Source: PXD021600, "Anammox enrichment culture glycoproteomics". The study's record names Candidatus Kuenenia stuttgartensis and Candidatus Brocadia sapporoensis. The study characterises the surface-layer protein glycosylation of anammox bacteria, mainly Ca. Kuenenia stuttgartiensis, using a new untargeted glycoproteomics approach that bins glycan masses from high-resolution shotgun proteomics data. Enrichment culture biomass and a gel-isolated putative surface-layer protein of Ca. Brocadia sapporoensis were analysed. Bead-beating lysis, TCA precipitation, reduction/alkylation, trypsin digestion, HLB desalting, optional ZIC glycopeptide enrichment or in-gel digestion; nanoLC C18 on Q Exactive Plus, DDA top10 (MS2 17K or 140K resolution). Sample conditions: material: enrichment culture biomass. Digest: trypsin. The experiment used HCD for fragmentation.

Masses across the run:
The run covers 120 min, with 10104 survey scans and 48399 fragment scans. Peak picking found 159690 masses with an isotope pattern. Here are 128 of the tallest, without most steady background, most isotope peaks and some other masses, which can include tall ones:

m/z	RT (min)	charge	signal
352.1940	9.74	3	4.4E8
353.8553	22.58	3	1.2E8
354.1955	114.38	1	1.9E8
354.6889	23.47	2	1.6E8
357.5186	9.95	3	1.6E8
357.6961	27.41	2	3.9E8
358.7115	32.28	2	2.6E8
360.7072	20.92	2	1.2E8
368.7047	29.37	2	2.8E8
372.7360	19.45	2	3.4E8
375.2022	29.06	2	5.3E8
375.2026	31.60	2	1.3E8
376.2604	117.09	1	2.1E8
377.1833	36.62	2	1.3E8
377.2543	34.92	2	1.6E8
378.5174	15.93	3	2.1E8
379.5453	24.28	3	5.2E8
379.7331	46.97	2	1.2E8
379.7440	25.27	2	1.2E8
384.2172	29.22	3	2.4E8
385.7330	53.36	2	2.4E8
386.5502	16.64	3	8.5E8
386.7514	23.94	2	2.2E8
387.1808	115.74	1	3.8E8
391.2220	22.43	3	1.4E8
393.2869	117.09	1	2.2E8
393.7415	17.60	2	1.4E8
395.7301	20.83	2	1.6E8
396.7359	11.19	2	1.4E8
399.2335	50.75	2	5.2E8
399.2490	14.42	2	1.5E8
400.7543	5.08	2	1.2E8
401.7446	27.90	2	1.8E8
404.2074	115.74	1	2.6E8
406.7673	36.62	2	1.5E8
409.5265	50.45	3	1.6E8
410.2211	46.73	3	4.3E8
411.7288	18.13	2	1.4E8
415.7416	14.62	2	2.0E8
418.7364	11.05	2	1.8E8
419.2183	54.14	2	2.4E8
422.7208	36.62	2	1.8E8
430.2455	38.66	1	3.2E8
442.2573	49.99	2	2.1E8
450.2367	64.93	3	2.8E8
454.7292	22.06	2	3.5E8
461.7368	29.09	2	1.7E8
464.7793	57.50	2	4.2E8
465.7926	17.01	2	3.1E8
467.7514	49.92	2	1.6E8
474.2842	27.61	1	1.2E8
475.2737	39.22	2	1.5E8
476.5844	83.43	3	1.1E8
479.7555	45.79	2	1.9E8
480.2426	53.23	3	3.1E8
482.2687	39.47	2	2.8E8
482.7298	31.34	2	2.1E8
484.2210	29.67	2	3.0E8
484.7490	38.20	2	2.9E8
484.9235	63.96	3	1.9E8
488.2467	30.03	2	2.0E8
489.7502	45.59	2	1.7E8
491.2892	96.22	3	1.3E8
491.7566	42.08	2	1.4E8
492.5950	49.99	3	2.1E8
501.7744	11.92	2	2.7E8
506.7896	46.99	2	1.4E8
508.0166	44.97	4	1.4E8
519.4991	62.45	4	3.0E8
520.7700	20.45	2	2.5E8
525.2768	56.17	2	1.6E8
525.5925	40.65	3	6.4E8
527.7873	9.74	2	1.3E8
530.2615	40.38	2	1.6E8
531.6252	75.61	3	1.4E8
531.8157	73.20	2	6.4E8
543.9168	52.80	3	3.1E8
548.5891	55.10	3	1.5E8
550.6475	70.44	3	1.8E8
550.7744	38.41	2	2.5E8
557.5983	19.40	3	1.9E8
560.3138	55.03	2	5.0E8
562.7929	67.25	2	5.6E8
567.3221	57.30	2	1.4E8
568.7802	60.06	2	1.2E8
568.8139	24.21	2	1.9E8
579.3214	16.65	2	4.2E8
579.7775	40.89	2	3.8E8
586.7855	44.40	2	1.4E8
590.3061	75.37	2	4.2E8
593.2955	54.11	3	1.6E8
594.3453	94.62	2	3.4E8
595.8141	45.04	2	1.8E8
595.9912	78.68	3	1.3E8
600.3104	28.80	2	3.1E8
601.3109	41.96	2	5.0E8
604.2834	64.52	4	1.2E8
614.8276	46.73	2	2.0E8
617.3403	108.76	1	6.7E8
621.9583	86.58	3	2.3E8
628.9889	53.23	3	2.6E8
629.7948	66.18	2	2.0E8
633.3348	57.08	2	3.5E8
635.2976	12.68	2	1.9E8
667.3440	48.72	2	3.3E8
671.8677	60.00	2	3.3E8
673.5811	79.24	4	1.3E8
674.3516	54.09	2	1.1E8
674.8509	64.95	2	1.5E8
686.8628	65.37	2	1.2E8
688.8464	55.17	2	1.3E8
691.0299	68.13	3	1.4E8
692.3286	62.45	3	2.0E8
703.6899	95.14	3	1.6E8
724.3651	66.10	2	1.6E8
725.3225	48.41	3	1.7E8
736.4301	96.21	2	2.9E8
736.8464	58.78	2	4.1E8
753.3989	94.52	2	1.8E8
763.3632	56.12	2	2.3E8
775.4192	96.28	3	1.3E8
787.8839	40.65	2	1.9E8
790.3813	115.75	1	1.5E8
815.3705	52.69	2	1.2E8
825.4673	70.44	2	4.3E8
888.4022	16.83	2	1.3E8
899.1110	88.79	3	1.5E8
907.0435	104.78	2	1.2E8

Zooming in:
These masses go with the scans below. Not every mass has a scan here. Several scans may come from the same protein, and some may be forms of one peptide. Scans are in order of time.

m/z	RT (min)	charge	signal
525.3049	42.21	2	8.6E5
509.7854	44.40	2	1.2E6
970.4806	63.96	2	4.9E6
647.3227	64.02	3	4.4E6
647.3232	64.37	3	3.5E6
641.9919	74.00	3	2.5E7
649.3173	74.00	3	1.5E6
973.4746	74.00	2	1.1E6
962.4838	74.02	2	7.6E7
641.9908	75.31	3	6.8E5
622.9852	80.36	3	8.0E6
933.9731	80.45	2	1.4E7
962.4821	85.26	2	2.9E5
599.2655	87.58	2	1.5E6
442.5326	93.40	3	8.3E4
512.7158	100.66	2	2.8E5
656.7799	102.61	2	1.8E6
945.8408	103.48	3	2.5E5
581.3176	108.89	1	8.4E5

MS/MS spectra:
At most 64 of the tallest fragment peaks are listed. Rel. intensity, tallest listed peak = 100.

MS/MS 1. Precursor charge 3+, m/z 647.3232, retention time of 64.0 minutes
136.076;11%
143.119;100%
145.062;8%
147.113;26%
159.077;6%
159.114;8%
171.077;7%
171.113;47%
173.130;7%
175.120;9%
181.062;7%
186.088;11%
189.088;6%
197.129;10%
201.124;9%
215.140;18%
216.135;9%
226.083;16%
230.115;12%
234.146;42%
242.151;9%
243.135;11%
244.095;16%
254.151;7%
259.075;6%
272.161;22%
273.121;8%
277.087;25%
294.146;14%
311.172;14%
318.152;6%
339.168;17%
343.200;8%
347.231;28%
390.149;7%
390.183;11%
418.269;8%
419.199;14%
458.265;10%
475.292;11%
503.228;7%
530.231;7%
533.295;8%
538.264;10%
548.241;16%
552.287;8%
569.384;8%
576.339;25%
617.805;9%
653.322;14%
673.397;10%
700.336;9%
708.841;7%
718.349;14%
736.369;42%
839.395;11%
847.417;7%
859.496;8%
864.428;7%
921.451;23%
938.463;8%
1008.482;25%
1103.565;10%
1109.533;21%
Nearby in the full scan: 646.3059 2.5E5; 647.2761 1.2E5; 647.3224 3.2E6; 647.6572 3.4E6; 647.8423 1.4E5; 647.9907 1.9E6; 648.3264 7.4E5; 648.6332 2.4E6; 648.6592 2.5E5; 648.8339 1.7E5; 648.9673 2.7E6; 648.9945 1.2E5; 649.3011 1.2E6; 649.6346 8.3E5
Peak identities:
- 147.113: y(1)+
- 234.146: y(2)+
- 347.231: y(3)+
- 475.292: y(4)+
- 576.339: y(5)+
- 736.369: y(6)+
- 864.428: y(7)+
- 921.451: y(8)+
- 1008.482: y(9)+
- 1109.533: y(10)+
- 171.113: b(2)+
- 272.161: b(3)+
- 718.349: b(7)+
- 216.135: y(2)-H2O+
- 458.265: y(4)-NH3+
- 254.151: b(3)-H2O+
- 311.172: b(4)-H2O+
- 700.336: b(7)-H2O+
- 143.119: a(2)+
- 145.062: SG internal
- 159.077: TG internal
- 171.077: TS-H2O internal
- 173.130: VT-CO internal
- 186.088: GQ internal
- 189.088: TS internal
- 197.129: LT-H2O internal
- 201.124: VT internal
- 215.140: LT internal
- 230.115: TQ internal
- 242.151: QL internal
- 243.135: EL internal
- 259.075: M(ox)E-H2O internal
- 273.121: SGQ internal
- 277.087: M(ox)E internal
- 318.152: GLM(ox) internal
- 343.200: TQL internal
- 390.149: QC(cam)T internal
- 419.199: TGLM(ox) internal
- 503.228: C(cam)TQL internal
Proposed peptide: AVTGLM(ox)ELTSGQC(cam)TQLSK
Match confidence: 99%

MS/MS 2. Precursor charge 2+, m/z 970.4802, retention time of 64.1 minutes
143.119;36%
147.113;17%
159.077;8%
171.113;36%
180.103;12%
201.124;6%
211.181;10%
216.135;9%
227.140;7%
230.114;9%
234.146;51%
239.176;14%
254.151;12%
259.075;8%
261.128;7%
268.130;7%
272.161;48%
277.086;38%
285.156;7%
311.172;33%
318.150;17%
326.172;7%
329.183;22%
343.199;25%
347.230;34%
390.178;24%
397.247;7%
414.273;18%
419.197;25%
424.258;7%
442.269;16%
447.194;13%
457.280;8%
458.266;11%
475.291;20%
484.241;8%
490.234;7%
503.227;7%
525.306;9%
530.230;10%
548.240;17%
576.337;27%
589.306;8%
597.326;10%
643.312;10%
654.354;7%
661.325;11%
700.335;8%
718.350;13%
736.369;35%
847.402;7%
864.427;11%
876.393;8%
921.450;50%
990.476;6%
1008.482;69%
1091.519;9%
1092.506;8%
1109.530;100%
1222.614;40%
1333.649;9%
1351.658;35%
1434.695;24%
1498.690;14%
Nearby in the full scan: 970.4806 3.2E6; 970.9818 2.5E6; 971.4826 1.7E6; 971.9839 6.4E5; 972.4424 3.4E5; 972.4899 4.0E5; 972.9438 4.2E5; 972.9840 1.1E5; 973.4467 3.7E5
Same neutral mass as scan 1, in a different charge state and at about the same time. The peaks in common include that scan's y(3)+, y(4)+, y(5)+, y(6)+, y(7)+, y(8)+, y(9)+ and y(10)+.
Peak identities:
- 147.113: y(1)+
- 234.146: y(2)+
- 347.230: y(3)+
- 475.291: y(4)+
- 576.337: y(5)+
- 736.369: y(6)+
- 864.427: y(7)+
- 921.450: y(8)+
- 1008.482: y(9)+
- 1109.530: y(10)+
- 1222.614: y(11)+
- 1351.658: y(12)+
- 1498.690: y(13)+
- 171.113: b(2)+
- 272.161: b(3)+
- 329.183: b(4)+
- 442.269: b(5)+
- 589.306: b(6)+
- 718.350: b(7)+
- 216.135: y(2)-H2O+
- 457.280: y(4)-H2O+
- 458.266: y(4)-NH3+
- 847.402: y(7)-NH3+
- 990.476: y(9)-H2O+
- 1091.519: y(10)-H2O+
- 1092.506: y(10)-NH3+
- 1333.649: y(12)-H2O+
- 1434.695: y(13)-CH4SO+
- 254.151: b(3)-H2O+
- 311.172: b(4)-H2O+
- 424.258: b(5)-H2O+
- 525.306: b(6)-CH4SO+
- 700.335: b(7)-H2O+
- 143.119: a(2)+
- 414.273: a(5)+
- 159.077: TG internal
- 201.124: VT internal
- 230.114: TQ internal
- 259.075: M(ox)E-H2O internal
- 261.128: LM(ox) internal
- 277.086: M(ox)E internal
- 318.150: GLM(ox) internal
- 343.199: TQL internal
- 419.197: TGLM(ox) internal
- 447.194: GLM(ox)E internal
- 503.227: C(cam)TQL internal
Proposed peptide: AVTGLM(ox)ELTSGQC(cam)TQLSK
Match confidence: 99%

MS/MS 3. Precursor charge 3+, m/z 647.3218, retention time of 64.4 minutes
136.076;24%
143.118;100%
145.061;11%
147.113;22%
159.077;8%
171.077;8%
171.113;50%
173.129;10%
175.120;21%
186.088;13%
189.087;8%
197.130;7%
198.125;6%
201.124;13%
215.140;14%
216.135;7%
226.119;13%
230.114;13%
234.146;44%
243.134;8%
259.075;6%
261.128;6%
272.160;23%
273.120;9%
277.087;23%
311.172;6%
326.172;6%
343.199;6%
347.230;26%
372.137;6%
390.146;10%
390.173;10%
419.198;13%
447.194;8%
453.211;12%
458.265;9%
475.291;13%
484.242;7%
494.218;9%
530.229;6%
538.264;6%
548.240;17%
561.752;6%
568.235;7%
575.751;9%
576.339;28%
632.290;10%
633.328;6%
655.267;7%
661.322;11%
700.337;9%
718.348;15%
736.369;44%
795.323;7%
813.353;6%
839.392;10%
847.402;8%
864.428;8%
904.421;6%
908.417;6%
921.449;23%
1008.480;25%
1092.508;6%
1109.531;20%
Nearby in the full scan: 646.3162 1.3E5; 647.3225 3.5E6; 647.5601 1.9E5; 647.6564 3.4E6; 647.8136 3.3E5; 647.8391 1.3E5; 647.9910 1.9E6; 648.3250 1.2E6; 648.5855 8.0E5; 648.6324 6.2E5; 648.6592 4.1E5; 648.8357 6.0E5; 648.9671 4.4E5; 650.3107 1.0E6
The same neutral mass as scan 2, in a different charge state and at about the same time. Recurring here: that scan's y(3)+, y(4)+, y(5)+, y(6)+, y(7)+, y(8)+, y(9)+ and y(10)+.
Peak identities:
- 147.113: y(1)+
- 234.146: y(2)+
- 347.230: y(3)+
- 475.291: y(4)+
- 576.339: y(5)+
- 736.369: y(6)+
- 864.428: y(7)+
- 921.449: y(8)+
- 1008.480: y(9)+
- 1109.531: y(10)+
- 171.113: b(2)+
- 272.160: b(3)+
- 718.348: b(7)+
- 216.135: y(2)-H2O+
- 458.265: y(4)-NH3+
- 847.402: y(7)-NH3+
- 904.421: y(8)-NH3+
- 1092.508: y(10)-NH3+
- 311.172: b(4)-H2O+
- 700.337: b(7)-H2O+
- 143.118: a(2)+
- 145.061: SG internal
- 159.077: TG internal
- 171.077: TS-H2O internal
- 173.129: VT-CO internal
- 186.088: GQ internal
- 189.087: TS internal
- 197.130: LT-H2O internal
- 201.124: VT internal
- 215.140: LT internal
- 230.114: TQ internal
- 243.134: EL internal
- 259.075: M(ox)E-H2O internal
- 261.128: LM(ox) internal
- 273.120: SGQ internal
- 277.087: M(ox)E internal
- 343.199: TQL internal
- 372.137: QC(cam)T-H2O internal
- 390.146: QC(cam)T internal
- 390.173: LM(ox)E internal
- 419.198: TGLM(ox) internal
- 447.194: GLM(ox)E internal
Proposed peptide: AVTGLM(ox)ELTSGQC(cam)TQLSK
Match confidence: 99%

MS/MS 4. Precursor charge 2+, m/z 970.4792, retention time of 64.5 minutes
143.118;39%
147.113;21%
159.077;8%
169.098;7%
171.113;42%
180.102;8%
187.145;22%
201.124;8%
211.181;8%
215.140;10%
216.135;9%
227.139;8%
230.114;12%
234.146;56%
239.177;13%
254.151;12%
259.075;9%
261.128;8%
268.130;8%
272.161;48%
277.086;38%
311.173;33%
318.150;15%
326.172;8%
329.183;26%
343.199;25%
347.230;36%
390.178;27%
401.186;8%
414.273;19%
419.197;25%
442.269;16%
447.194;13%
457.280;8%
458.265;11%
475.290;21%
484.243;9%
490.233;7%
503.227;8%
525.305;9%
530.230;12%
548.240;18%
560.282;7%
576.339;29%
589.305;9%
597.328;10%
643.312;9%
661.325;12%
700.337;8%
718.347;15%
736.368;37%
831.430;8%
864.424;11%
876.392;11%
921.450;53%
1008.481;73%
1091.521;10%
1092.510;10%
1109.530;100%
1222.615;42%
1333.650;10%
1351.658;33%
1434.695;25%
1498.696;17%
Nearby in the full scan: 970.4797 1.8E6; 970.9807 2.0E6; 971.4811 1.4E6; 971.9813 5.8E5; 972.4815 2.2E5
The same neutral mass as scan 3, at another charge and at about the same time. Recurring here: scan 3's y(3)+, y(4)+, y(5)+, y(6)+, y(7)+, y(8)+, y(9)+ and y(10)+.
Peak identities:
- 147.113: y(1)+
- 234.146: y(2)+
- 347.230: y(3)+
- 475.290: y(4)+
- 576.339: y(5)+
- 736.368: y(6)+
- 864.424: y(7)+
- 921.450: y(8)+
- 1008.481: y(9)+
- 1109.530: y(10)+
- 1222.615: y(11)+
- 1351.658: y(12)+
- 1498.696: y(13)+
- 171.113: b(2)+
- 272.161: b(3)+
- 329.183: b(4)+
- 442.269: b(5)+
- 589.305: b(6)+
- 718.347: b(7)+
- 831.430: b(8)+
- 216.135: y(2)-H2O+
- 457.280: y(4)-H2O+
- 458.265: y(4)-NH3+
- 1091.521: y(10)-H2O+
- 1092.510: y(10)-NH3+
- 1333.650: y(12)-H2O+
- 1434.695: y(13)-CH4SO+
- 254.151: b(3)-H2O+
- 311.173: b(4)-H2O+
- 525.305: b(6)-CH4SO+
- 700.337: b(7)-H2O+
- 143.118: a(2)+
- 414.273: a(5)+
- 159.077: TG internal
- 187.145: LT-CO internal
- 201.124: VT internal
- 215.140: LT internal
- 230.114: TQ internal
- 259.075: M(ox)E-H2O internal
- 261.128: LM(ox) internal
- 277.086: M(ox)E internal
- 318.150: GLM(ox) internal
- 343.199: TQL internal
- 419.197: TGLM(ox) internal
- 447.194: GLM(ox)E internal
- 503.227: C(cam)TQL internal
Proposed peptide: AVTGLM(ox)ELTSGQC(cam)TQLSK
Match confidence: 99%

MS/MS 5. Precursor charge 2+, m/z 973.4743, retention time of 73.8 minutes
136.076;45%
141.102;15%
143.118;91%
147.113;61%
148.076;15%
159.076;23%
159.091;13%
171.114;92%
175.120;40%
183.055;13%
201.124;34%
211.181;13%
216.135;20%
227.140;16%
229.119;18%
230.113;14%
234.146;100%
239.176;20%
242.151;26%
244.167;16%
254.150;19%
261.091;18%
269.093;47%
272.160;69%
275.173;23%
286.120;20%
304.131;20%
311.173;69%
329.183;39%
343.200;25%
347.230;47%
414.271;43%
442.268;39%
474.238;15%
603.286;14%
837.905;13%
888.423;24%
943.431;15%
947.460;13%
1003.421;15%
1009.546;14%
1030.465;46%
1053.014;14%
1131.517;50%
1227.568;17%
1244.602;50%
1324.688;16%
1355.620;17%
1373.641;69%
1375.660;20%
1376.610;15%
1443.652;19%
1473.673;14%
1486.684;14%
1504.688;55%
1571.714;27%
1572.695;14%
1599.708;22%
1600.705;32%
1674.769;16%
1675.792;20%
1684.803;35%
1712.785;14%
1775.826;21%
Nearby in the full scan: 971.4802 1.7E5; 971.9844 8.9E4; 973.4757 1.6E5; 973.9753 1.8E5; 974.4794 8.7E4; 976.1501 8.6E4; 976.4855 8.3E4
Peak identities: -
Proposed peptide: no peptide assigned

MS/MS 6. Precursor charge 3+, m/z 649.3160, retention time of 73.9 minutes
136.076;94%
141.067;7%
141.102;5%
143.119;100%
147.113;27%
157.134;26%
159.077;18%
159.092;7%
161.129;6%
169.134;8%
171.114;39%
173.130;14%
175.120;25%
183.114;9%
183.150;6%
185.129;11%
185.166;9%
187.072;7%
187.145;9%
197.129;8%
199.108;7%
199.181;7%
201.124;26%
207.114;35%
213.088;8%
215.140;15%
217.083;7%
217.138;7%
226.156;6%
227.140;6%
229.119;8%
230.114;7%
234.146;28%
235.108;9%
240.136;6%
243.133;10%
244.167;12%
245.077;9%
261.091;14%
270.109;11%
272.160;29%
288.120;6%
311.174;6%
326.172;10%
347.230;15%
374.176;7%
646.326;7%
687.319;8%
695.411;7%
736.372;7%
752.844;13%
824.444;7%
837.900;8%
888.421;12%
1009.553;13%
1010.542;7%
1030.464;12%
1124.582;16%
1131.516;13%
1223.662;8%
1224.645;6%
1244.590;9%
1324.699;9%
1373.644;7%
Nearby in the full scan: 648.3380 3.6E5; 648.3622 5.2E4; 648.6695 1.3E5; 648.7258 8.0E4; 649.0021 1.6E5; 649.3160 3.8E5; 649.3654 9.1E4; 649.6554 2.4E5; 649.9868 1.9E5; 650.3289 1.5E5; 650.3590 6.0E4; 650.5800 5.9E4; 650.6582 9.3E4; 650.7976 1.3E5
Peak identities: -
Proposed peptide: unassigned

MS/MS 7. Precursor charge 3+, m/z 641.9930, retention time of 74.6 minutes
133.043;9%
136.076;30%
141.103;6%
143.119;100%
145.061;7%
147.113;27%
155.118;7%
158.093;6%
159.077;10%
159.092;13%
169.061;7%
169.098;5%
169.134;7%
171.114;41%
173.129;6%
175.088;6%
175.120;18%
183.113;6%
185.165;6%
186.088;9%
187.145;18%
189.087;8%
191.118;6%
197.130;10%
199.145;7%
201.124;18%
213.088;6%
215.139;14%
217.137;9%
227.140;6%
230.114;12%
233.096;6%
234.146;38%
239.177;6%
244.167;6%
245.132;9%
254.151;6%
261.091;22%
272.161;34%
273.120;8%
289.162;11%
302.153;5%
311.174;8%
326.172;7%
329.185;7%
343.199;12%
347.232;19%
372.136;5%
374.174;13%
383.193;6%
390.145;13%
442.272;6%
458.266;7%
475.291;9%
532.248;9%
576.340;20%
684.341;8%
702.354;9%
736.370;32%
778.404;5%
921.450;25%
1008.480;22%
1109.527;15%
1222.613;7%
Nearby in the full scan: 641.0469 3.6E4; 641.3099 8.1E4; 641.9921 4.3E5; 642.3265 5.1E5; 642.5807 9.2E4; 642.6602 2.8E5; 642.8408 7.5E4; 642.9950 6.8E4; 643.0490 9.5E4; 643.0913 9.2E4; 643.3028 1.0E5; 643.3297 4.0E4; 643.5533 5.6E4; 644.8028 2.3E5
Compared with scan 3, the neutral mass is about 15.99 Da lighter. The peaks in common include that scan's y(2)+, y(3)+, y(4)+, y(5)+, y(6)+, y(8)+, y(9)+ and y(10)+. Shifted by that mass: scan 3's b(7)+ to 702.354.
Peak identities:
- 147.113: y(1)+
- 234.146: y(2)+
- 347.232: y(3)+
- 475.291: y(4)+
- 576.340: y(5)+
- 736.370: y(6)+
- 921.450: y(8)+
- 1008.480: y(9)+
- 1109.527: y(10)+
- 1222.613: y(11)+
- 171.114: b(2)+
- 272.161: b(3)+
- 329.185: b(4)+
- 442.272: b(5)+
- 702.354: b(7)+
- 458.266: y(4)-NH3+
- 254.151: b(3)-H2O+
- 311.174: b(4)-H2O+
- 684.341: b(7)-H2O+
- 143.119: a(2)+
- 244.167: a(3)+
- 145.061: SG internal
- 158.093: GQ-CO internal
- 159.077: TG internal
- 173.129: VT-CO internal
- 183.113: VT-H2O internal
- 186.088: GQ internal
- 187.145: LT-CO internal
- 189.087: TS internal
- 197.130: LT-H2O internal
- 201.124: VT internal
- 215.139: LT internal
- 217.137: LM-CO internal
- 230.114: TQ internal
- 233.096: ME-CO internal
- 245.132: LM internal
- 261.091: ME internal
- 273.120: SGQ internal
- 302.153: GLM internal
- 343.199: TQL internal
- 372.136: QC(cam)T-H2O internal
- 374.174: LME internal
- 390.145: QC(cam)T internal
- 133.043: immonium C(cam)
Proposed peptide: AVTGLMELTSGQC(cam)TQLSK
Match confidence: 99%

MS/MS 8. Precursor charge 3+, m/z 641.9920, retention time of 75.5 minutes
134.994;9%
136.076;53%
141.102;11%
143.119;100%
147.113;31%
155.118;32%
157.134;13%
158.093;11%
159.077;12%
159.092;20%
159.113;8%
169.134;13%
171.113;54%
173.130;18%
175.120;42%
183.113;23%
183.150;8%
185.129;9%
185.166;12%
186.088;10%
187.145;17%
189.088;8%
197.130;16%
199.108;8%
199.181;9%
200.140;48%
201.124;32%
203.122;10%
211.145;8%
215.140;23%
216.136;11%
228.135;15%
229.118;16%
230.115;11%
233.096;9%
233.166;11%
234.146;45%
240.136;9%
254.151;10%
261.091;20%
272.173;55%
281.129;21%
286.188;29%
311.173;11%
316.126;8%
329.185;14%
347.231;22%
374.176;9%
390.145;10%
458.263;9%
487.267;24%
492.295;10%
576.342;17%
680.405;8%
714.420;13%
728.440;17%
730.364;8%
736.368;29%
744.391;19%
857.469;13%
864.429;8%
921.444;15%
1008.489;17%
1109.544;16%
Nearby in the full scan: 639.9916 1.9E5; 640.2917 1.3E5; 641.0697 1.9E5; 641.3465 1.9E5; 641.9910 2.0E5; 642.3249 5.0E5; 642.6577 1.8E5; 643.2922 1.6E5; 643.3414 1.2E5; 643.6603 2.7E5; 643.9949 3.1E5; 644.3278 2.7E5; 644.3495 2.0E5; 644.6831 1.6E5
The same precursor as scan 7. Recurring here: that scan's b(4)+, y(1)+, y(2)+, y(3)+, y(5)+, y(6)+, y(8)+ and y(9)+.
Peak identities:
- 147.113: y(1)+
- 234.146: y(2)+
- 347.231: y(3)+
- 576.342: y(5)+
- 736.368: y(6)+
- 864.429: y(7)+
- 921.444: y(8)+
- 1008.489: y(9)+
- 171.113: b(2)+
- 329.185: b(4)+
- 216.136: y(2)-H2O+
- 458.263: y(4)-NH3+
- 254.151: b(3)-H2O+
- 311.173: b(4)-H2O+
- 143.119: a(2)+
- 374.176: LME internal
- 390.145: QC(cam)T internal
Proposed peptide: AVTGLMELTSGQC(cam)TQLSK
Match confidence: 99%

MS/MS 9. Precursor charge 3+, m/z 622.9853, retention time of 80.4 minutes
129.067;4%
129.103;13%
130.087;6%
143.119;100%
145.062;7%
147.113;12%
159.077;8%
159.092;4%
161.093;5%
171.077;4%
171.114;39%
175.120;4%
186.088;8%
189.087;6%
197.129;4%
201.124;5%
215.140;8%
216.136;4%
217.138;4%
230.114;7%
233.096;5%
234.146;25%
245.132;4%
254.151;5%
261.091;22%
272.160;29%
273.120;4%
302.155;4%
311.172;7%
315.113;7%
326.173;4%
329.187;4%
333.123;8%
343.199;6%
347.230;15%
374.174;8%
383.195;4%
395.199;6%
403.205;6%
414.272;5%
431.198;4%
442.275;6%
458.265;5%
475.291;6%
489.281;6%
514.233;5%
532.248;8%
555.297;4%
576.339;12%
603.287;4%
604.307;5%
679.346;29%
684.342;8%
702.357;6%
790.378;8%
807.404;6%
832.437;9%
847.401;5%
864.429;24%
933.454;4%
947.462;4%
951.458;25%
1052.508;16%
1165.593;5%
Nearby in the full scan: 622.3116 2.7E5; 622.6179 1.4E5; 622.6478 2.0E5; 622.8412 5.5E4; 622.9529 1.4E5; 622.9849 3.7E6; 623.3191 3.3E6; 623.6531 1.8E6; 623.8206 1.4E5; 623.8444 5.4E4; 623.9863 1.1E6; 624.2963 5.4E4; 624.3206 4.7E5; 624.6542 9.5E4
Compared with scan 8, this peptide measures about 57.02 Da lighter. Recurring here: that scan's b(2)+, b(4)+, y(1)+, y(2)+, y(3)+ and y(5)+. Shifted by that mass: scan 8's y(6)+ to 679.346, y(7)+ to 807.404, y(8)+ to 864.429, y(9)+ to 951.458.
Peak identities:
- 147.113: y(1)+
- 234.146: y(2)+
- 347.230: y(3)+
- 475.291: y(4)+
- 576.339: y(5)+
- 679.346: y(6)+
- 807.404: y(7)+
- 864.429: y(8)+
- 951.458: y(9)+
- 1052.508: y(10)+
- 1165.593: y(11)+
- 171.114: b(2)+
- 272.160: b(3)+
- 329.187: b(4)+
- 702.357: b(7)+
- 129.103: y(1)-H2O+
- 130.087: y(1)-NH3+
- 216.136: y(2)-H2O+
- 458.265: y(4)-NH3+
- 790.378: y(7)-NH3+
- 395.199: y(7)-H2O++
- 847.401: y(8)-NH3+
- 933.454: y(9)-H2O+
- 254.151: b(3)-H2O+
- 311.172: b(4)-H2O+
- 555.297: b(6)-H2O+
- 684.342: b(7)-H2O+
- 143.119: a(2)+
- 145.062: SG internal
- 159.077: TG internal
- 161.093: TS-CO internal
- 171.077: TS-H2O internal
- 186.088: GQ internal
- 189.087: TS internal
- 197.129: LT-H2O internal
- 201.124: VT internal
- 215.140: LT internal
- 217.138: LM-CO internal
- 230.114: TQ internal
- 233.096: ME-CO internal
- 245.132: LM internal
- 261.091: ME internal
- 273.120: SGQ internal
- 302.155: GLM internal
- 315.113: QCT-H2O internal
- 333.123: QCT internal
- 343.199: TQL internal
- 374.174: LME internal
- 403.205: TGLM internal
- 431.198: GLME internal
Proposed peptide: AVTGLMELTSGQCTQLSK
Match confidence: 99%

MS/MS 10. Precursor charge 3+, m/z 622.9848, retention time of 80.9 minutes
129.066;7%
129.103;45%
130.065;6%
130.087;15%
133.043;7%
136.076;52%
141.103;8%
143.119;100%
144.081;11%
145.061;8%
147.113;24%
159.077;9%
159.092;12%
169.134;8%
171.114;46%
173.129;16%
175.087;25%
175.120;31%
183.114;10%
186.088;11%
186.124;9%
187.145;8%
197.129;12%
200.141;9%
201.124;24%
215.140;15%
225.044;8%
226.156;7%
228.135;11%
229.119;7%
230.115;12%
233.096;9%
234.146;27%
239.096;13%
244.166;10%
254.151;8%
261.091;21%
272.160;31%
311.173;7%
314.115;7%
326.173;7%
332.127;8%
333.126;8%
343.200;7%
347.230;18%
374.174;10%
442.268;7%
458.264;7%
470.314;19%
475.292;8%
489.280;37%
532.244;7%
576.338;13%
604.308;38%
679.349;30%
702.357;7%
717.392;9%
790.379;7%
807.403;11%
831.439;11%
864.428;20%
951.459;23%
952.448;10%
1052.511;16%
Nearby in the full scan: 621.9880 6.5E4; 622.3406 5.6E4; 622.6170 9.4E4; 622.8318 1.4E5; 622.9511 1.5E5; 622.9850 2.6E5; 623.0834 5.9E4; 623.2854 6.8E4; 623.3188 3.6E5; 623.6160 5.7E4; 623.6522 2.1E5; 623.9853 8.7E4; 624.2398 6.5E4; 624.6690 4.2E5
The same precursor as scan 9 and at about the same time. Recurring here: scan 9's y(3)+, y(4)+, y(5)+, y(6)+, y(7)+, y(8)+, y(9)+ and y(10)+.
Peak identities:
- 147.113: y(1)+
- 234.146: y(2)+
- 347.230: y(3)+
- 475.292: y(4)+
- 576.338: y(5)+
- 679.349: y(6)+
- 807.403: y(7)+
- 864.428: y(8)+
- 951.459: y(9)+
- 1052.511: y(10)+
- 171.114: b(2)+
- 272.160: b(3)+
- 442.268: b(5)+
- 702.357: b(7)+
- 129.103: y(1)-H2O+
- 130.087: y(1)-NH3+
- 458.264: y(4)-NH3+
- 790.379: y(7)-NH3+
- 254.151: b(3)-H2O+
- 311.173: b(4)-H2O+
- 143.119: a(2)+
- 244.166: a(3)+
- 145.061: SG internal
- 159.077: TG internal
- 173.129: VT-CO internal
- 183.114: VT-H2O internal
- 186.088: GQ internal
- 187.145: LT-CO internal
- 197.129: LT-H2O internal
- 201.124: VT internal
- 215.140: LT internal
- 230.115: TQ internal
- 233.096: ME-CO internal
- 261.091: ME internal
- 333.126: QCT internal
- 343.200: TQL internal
- 374.174: LME internal
Proposed peptide: AVTGLMELTSGQCTQLSK
Match confidence: 99%

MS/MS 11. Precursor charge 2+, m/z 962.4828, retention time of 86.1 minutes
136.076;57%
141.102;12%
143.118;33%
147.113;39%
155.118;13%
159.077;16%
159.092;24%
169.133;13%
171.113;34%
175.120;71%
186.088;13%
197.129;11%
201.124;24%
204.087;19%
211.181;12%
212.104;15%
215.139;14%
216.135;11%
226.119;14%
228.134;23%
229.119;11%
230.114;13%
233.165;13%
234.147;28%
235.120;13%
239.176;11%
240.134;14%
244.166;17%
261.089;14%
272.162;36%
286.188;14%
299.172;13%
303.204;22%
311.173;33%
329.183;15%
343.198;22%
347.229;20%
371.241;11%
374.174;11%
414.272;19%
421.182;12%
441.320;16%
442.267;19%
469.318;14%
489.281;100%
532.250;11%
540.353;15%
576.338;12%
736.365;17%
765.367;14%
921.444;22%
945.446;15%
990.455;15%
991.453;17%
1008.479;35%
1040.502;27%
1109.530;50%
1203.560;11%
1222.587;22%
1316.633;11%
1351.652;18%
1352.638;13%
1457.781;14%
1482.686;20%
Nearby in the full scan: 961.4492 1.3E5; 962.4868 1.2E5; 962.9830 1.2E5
The same neutral mass as scan 8, at another charge, but 11 min later. The peaks in common include scan 8's b(4)+, y(1)+, y(2)+, y(3)+, y(5)+, y(6)+, y(8)+ and y(9)+.
Peak identities:
- 147.113: y(1)+
- 234.147: y(2)+
- 347.229: y(3)+
- 576.338: y(5)+
- 736.365: y(6)+
- 921.444: y(8)+
- 1008.479: y(9)+
- 1109.530: y(10)+
- 1351.652: y(12)+
- 1482.686: y(13)+
- 171.113: b(2)+
- 272.162: b(3)+
- 329.183: b(4)+
- 442.267: b(5)+
- 216.135: y(2)-H2O+
- 990.455: y(9)-H2O+
- 991.453: y(9)-NH3+
- 311.173: b(4)-H2O+
- 143.118: a(2)+
- 244.166: a(3)+
- 414.272: a(5)+
- 343.198: TQL internal
- 374.174: LME internal
Proposed peptide: AVTGLMELTSGQC(cam)TQLSK
Match confidence: 99%

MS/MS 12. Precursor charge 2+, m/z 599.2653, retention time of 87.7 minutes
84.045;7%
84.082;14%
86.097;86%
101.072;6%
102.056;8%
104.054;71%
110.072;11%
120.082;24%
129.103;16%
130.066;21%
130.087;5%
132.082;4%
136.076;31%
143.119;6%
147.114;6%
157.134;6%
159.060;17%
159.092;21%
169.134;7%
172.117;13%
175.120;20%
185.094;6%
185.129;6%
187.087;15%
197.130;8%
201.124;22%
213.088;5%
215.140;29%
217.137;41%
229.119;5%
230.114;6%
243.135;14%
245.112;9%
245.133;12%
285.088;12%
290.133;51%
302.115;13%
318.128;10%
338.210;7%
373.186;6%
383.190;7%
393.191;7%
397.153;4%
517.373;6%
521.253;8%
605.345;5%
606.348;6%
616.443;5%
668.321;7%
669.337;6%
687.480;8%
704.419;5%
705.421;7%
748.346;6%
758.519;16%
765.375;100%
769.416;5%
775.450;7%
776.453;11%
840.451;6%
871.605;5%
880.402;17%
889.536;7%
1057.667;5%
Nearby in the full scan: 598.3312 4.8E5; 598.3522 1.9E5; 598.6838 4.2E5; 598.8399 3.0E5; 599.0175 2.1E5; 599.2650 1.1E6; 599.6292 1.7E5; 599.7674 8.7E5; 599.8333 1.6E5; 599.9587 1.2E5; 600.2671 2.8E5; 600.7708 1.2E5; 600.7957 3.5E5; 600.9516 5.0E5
Peak identities:
- 175.120: y(1)+
- 393.191: y(3)+
- 521.253: y(4)+
- 668.321: y(5)+
- 765.375: y(6)+
- 383.190: y(6)++
- 880.402: y(7)+
- 318.128: b(2)+
- 748.346: y(6)-NH3+
- 290.133: a(2)+
- 373.186: PFQ internal
- 84.045: immonium Q-NH3
- 101.072: immonium Q
- 104.054: immonium M
- 120.082: immonium F
- 159.092: immonium W
Proposed peptide: MWDPFQSMR
Match confidence: 99%

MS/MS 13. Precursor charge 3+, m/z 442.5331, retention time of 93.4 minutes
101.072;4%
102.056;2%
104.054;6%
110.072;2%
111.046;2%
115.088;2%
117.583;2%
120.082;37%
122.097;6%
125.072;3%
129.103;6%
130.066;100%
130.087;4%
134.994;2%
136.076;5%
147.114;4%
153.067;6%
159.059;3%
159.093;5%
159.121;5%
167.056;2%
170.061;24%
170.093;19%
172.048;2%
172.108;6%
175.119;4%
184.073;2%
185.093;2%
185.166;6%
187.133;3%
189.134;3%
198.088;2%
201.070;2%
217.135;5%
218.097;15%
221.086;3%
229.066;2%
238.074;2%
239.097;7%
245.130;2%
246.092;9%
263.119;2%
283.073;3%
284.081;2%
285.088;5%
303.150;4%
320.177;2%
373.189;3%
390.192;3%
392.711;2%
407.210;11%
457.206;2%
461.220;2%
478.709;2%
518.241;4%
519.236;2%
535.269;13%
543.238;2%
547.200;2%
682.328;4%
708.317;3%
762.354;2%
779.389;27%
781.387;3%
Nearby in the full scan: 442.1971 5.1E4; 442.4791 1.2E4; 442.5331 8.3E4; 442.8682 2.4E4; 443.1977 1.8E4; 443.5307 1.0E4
Peak identities:
- 189.134: y(1)+
- 320.177: y(2)+
- 407.210: y(3)+
- 535.269: y(4)+
- 682.328: y(5)+
- 779.389: y(6)+
- 390.192: y(6)++
- 246.092: b(2)+
- 547.200: b(4)+
- 172.108: y(1)-NH3+
- 303.150: y(2)-NH3+
- 518.241: y(4)-NH3+
- 762.354: y(6)-NH3+
- 229.066: b(2)-NH3+
- 218.097: a(2)+
- 373.189: PFQ internal
- 101.072: immonium Q
- 104.054: immonium M
- 120.082: immonium F
- 159.093: immonium W
Proposed peptide: NMWDPFQSMR(me)
Match confidence: 90%

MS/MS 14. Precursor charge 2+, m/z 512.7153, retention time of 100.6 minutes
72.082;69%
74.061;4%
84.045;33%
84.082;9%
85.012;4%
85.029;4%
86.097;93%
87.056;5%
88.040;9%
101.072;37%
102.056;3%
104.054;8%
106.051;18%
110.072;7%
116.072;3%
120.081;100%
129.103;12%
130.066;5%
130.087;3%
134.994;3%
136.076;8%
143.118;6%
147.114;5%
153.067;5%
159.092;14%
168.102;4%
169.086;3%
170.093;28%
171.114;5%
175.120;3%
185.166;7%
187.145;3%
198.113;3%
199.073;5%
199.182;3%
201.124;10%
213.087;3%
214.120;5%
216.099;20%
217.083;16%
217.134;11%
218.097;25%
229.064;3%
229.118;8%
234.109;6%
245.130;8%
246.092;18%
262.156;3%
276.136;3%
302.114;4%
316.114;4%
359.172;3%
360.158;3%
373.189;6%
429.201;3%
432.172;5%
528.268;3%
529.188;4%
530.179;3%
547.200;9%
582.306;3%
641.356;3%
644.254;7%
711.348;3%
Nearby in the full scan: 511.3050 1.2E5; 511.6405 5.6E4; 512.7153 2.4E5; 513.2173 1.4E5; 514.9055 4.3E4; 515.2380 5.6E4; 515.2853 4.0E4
Relative to scan 13, the neutral mass is about 301.16 Da lighter. Shared peaks include that scan's b(2)+ and b(4)+. Moved by the same mass: scan 13's y(3)+ to 106.051 (y(1)+ here), y(4)+ to 234.109 (y(2)+ here).
Peak identities:
- 106.051: y(1)+
- 234.109: y(2)+
- 246.092: b(2)+
- 432.172: b(3)+
- 547.200: b(4)+
- 644.254: b(5)+
- 88.040: y(1)-H2O+
- 216.099: y(2)-H2O+
- 217.083: y(2)-NH3+
- 229.064: b(2)-NH3+
- 529.188: b(4)-H2O+
- 530.179: b(4)-NH3+
- 87.056: a(1)+
- 218.097: a(2)+
- 360.158: DPF internal
- 373.189: PFQ internal
- 84.045: immonium Q-NH3
- 101.072: immonium Q
- 104.054: immonium M
- 120.081: immonium F
- 159.092: immonium W
Proposed peptide: NMWDPFQS
Match confidence: 99%

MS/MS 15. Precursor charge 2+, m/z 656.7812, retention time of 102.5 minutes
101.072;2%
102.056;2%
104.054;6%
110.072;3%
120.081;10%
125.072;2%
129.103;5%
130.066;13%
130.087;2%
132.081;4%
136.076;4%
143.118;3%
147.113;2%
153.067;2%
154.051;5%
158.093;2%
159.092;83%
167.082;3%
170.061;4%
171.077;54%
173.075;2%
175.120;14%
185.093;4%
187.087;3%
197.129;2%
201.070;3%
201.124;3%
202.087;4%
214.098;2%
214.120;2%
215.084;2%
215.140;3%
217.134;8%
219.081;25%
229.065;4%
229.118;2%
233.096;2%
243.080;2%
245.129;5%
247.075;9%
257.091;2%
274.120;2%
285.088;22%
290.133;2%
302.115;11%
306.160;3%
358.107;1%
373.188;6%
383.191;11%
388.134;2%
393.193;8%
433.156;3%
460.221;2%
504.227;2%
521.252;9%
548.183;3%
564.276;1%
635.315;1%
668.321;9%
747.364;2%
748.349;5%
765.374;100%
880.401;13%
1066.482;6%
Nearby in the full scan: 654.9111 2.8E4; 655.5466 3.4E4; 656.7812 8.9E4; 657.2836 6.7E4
Compared with scan 12, this peptide measures about 115.03 Da heavier. Recurring here: scan 12's y(1)+, y(3)+, y(4)+, y(5)+, y(6)+, y(6)++ and y(7)+. Shifted by that mass: scan 12's b(2)+ to 433.156 (b(3)+ here).
Peak identities:
- 175.120: y(1)+
- 306.160: y(2)+
- 393.193: y(3)+
- 521.252: y(4)+
- 668.321: y(5)+
- 765.374: y(6)+
- 383.191: y(6)++
- 880.401: y(7)+
- 1066.482: y(8)+
- 247.075: b(2)+
- 433.156: b(3)+
- 548.183: b(4)+
- 158.093: y(1)-NH3+
- 504.227: y(4)-NH3+
- 747.364: y(6)-H2O+
- 748.349: y(6)-NH3+
- 229.065: b(2)-H2O+
- 219.081: a(2)+
- 217.134: PF-CO internal
- 245.129: PF internal
- 274.120: WD-CO internal
- 302.115: WD internal
- 373.188: PFQ internal
- 460.221: PFQS internal
- 101.072: immonium Q
- 104.054: immonium M
- 120.081: immonium F
- 159.092: immonium W
Proposed peptide: N(deam)MWDPFQSMR
Match confidence: 99%

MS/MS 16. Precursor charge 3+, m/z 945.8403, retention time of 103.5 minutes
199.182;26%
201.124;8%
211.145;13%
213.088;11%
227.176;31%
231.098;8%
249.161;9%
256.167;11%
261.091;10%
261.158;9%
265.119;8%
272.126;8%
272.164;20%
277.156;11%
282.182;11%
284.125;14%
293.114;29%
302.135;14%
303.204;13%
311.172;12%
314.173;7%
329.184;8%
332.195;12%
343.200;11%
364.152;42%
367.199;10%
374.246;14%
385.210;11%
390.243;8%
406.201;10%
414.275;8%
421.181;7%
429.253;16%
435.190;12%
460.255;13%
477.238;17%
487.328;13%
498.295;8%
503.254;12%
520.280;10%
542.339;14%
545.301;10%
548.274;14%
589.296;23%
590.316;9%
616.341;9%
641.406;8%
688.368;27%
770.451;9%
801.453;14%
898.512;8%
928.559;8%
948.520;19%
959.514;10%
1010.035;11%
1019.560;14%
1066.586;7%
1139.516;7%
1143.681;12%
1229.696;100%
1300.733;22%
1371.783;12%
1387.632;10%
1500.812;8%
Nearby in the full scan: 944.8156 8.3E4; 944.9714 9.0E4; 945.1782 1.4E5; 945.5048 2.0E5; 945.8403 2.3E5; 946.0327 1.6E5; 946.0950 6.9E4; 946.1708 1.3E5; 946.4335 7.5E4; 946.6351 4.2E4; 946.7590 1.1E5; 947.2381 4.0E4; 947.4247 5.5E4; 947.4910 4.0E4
Peak identities:
- 303.204: y(3)+
- 374.246: y(4)+
- 487.328: y(5)+
- 928.559: y(10)+
- 1143.681: y(12)+
- 959.514: y(19)++
- 1010.035: y(20)++
- 1066.586: y(21)++
- 272.164: b(3)+
- 329.184: b(4)+
- 311.172: b(4)-H2O+
Proposed peptide: AVTGLMELTSGQC(cam)TQLSKDAAAILAGVK isolated at M+2
Match confidence: 90%

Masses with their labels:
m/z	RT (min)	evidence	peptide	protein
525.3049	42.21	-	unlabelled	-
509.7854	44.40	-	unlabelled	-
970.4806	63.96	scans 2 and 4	AVTGLM(ox)ELTSGQC(cam)TQLSK	naxL
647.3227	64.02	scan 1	AVTGLM(ox)ELTSGQC(cam)TQLSK	naxL
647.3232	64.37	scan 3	AVTGLM(ox)ELTSGQC(cam)TQLSK	naxL
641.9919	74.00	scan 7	AVTGLMELTSGQC(cam)TQLSK	naxL
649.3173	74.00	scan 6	unlabelled	-
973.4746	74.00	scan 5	unlabelled	-
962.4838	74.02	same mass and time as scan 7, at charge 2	AVTGLMELTSGQC(cam)TQLSK	naxL
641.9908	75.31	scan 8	AVTGLMELTSGQC(cam)TQLSK	naxL
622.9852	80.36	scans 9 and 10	AVTGLMELTSGQCTQLSK	naxL
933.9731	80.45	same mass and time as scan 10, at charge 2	AVTGLMELTSGQCTQLSK	naxL
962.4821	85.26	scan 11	AVTGLMELTSGQC(cam)TQLSK	naxL
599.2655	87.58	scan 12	MWDPFQSMR	naxL
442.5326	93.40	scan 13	NMWDPFQSMR(me)	naxL
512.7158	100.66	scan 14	NMWDPFQS	naxL
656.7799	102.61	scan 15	N(deam)MWDPFQSMR	naxL
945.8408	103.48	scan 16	AVTGLMELTSGQC(cam)TQLSKDAAAILAGVK isolated at M+2	naxL
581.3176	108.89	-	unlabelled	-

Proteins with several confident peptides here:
- Scans 1, 2, 3, 4, 7, 8, 9, 10, 11, 12, 13, 14, 15 and 16: 5 peptides of Small soluble cyt c (naxL, Q1Q7P4, Kuenenia stuttgartiensis). These scans cover residues 34-71 of its 135 residues.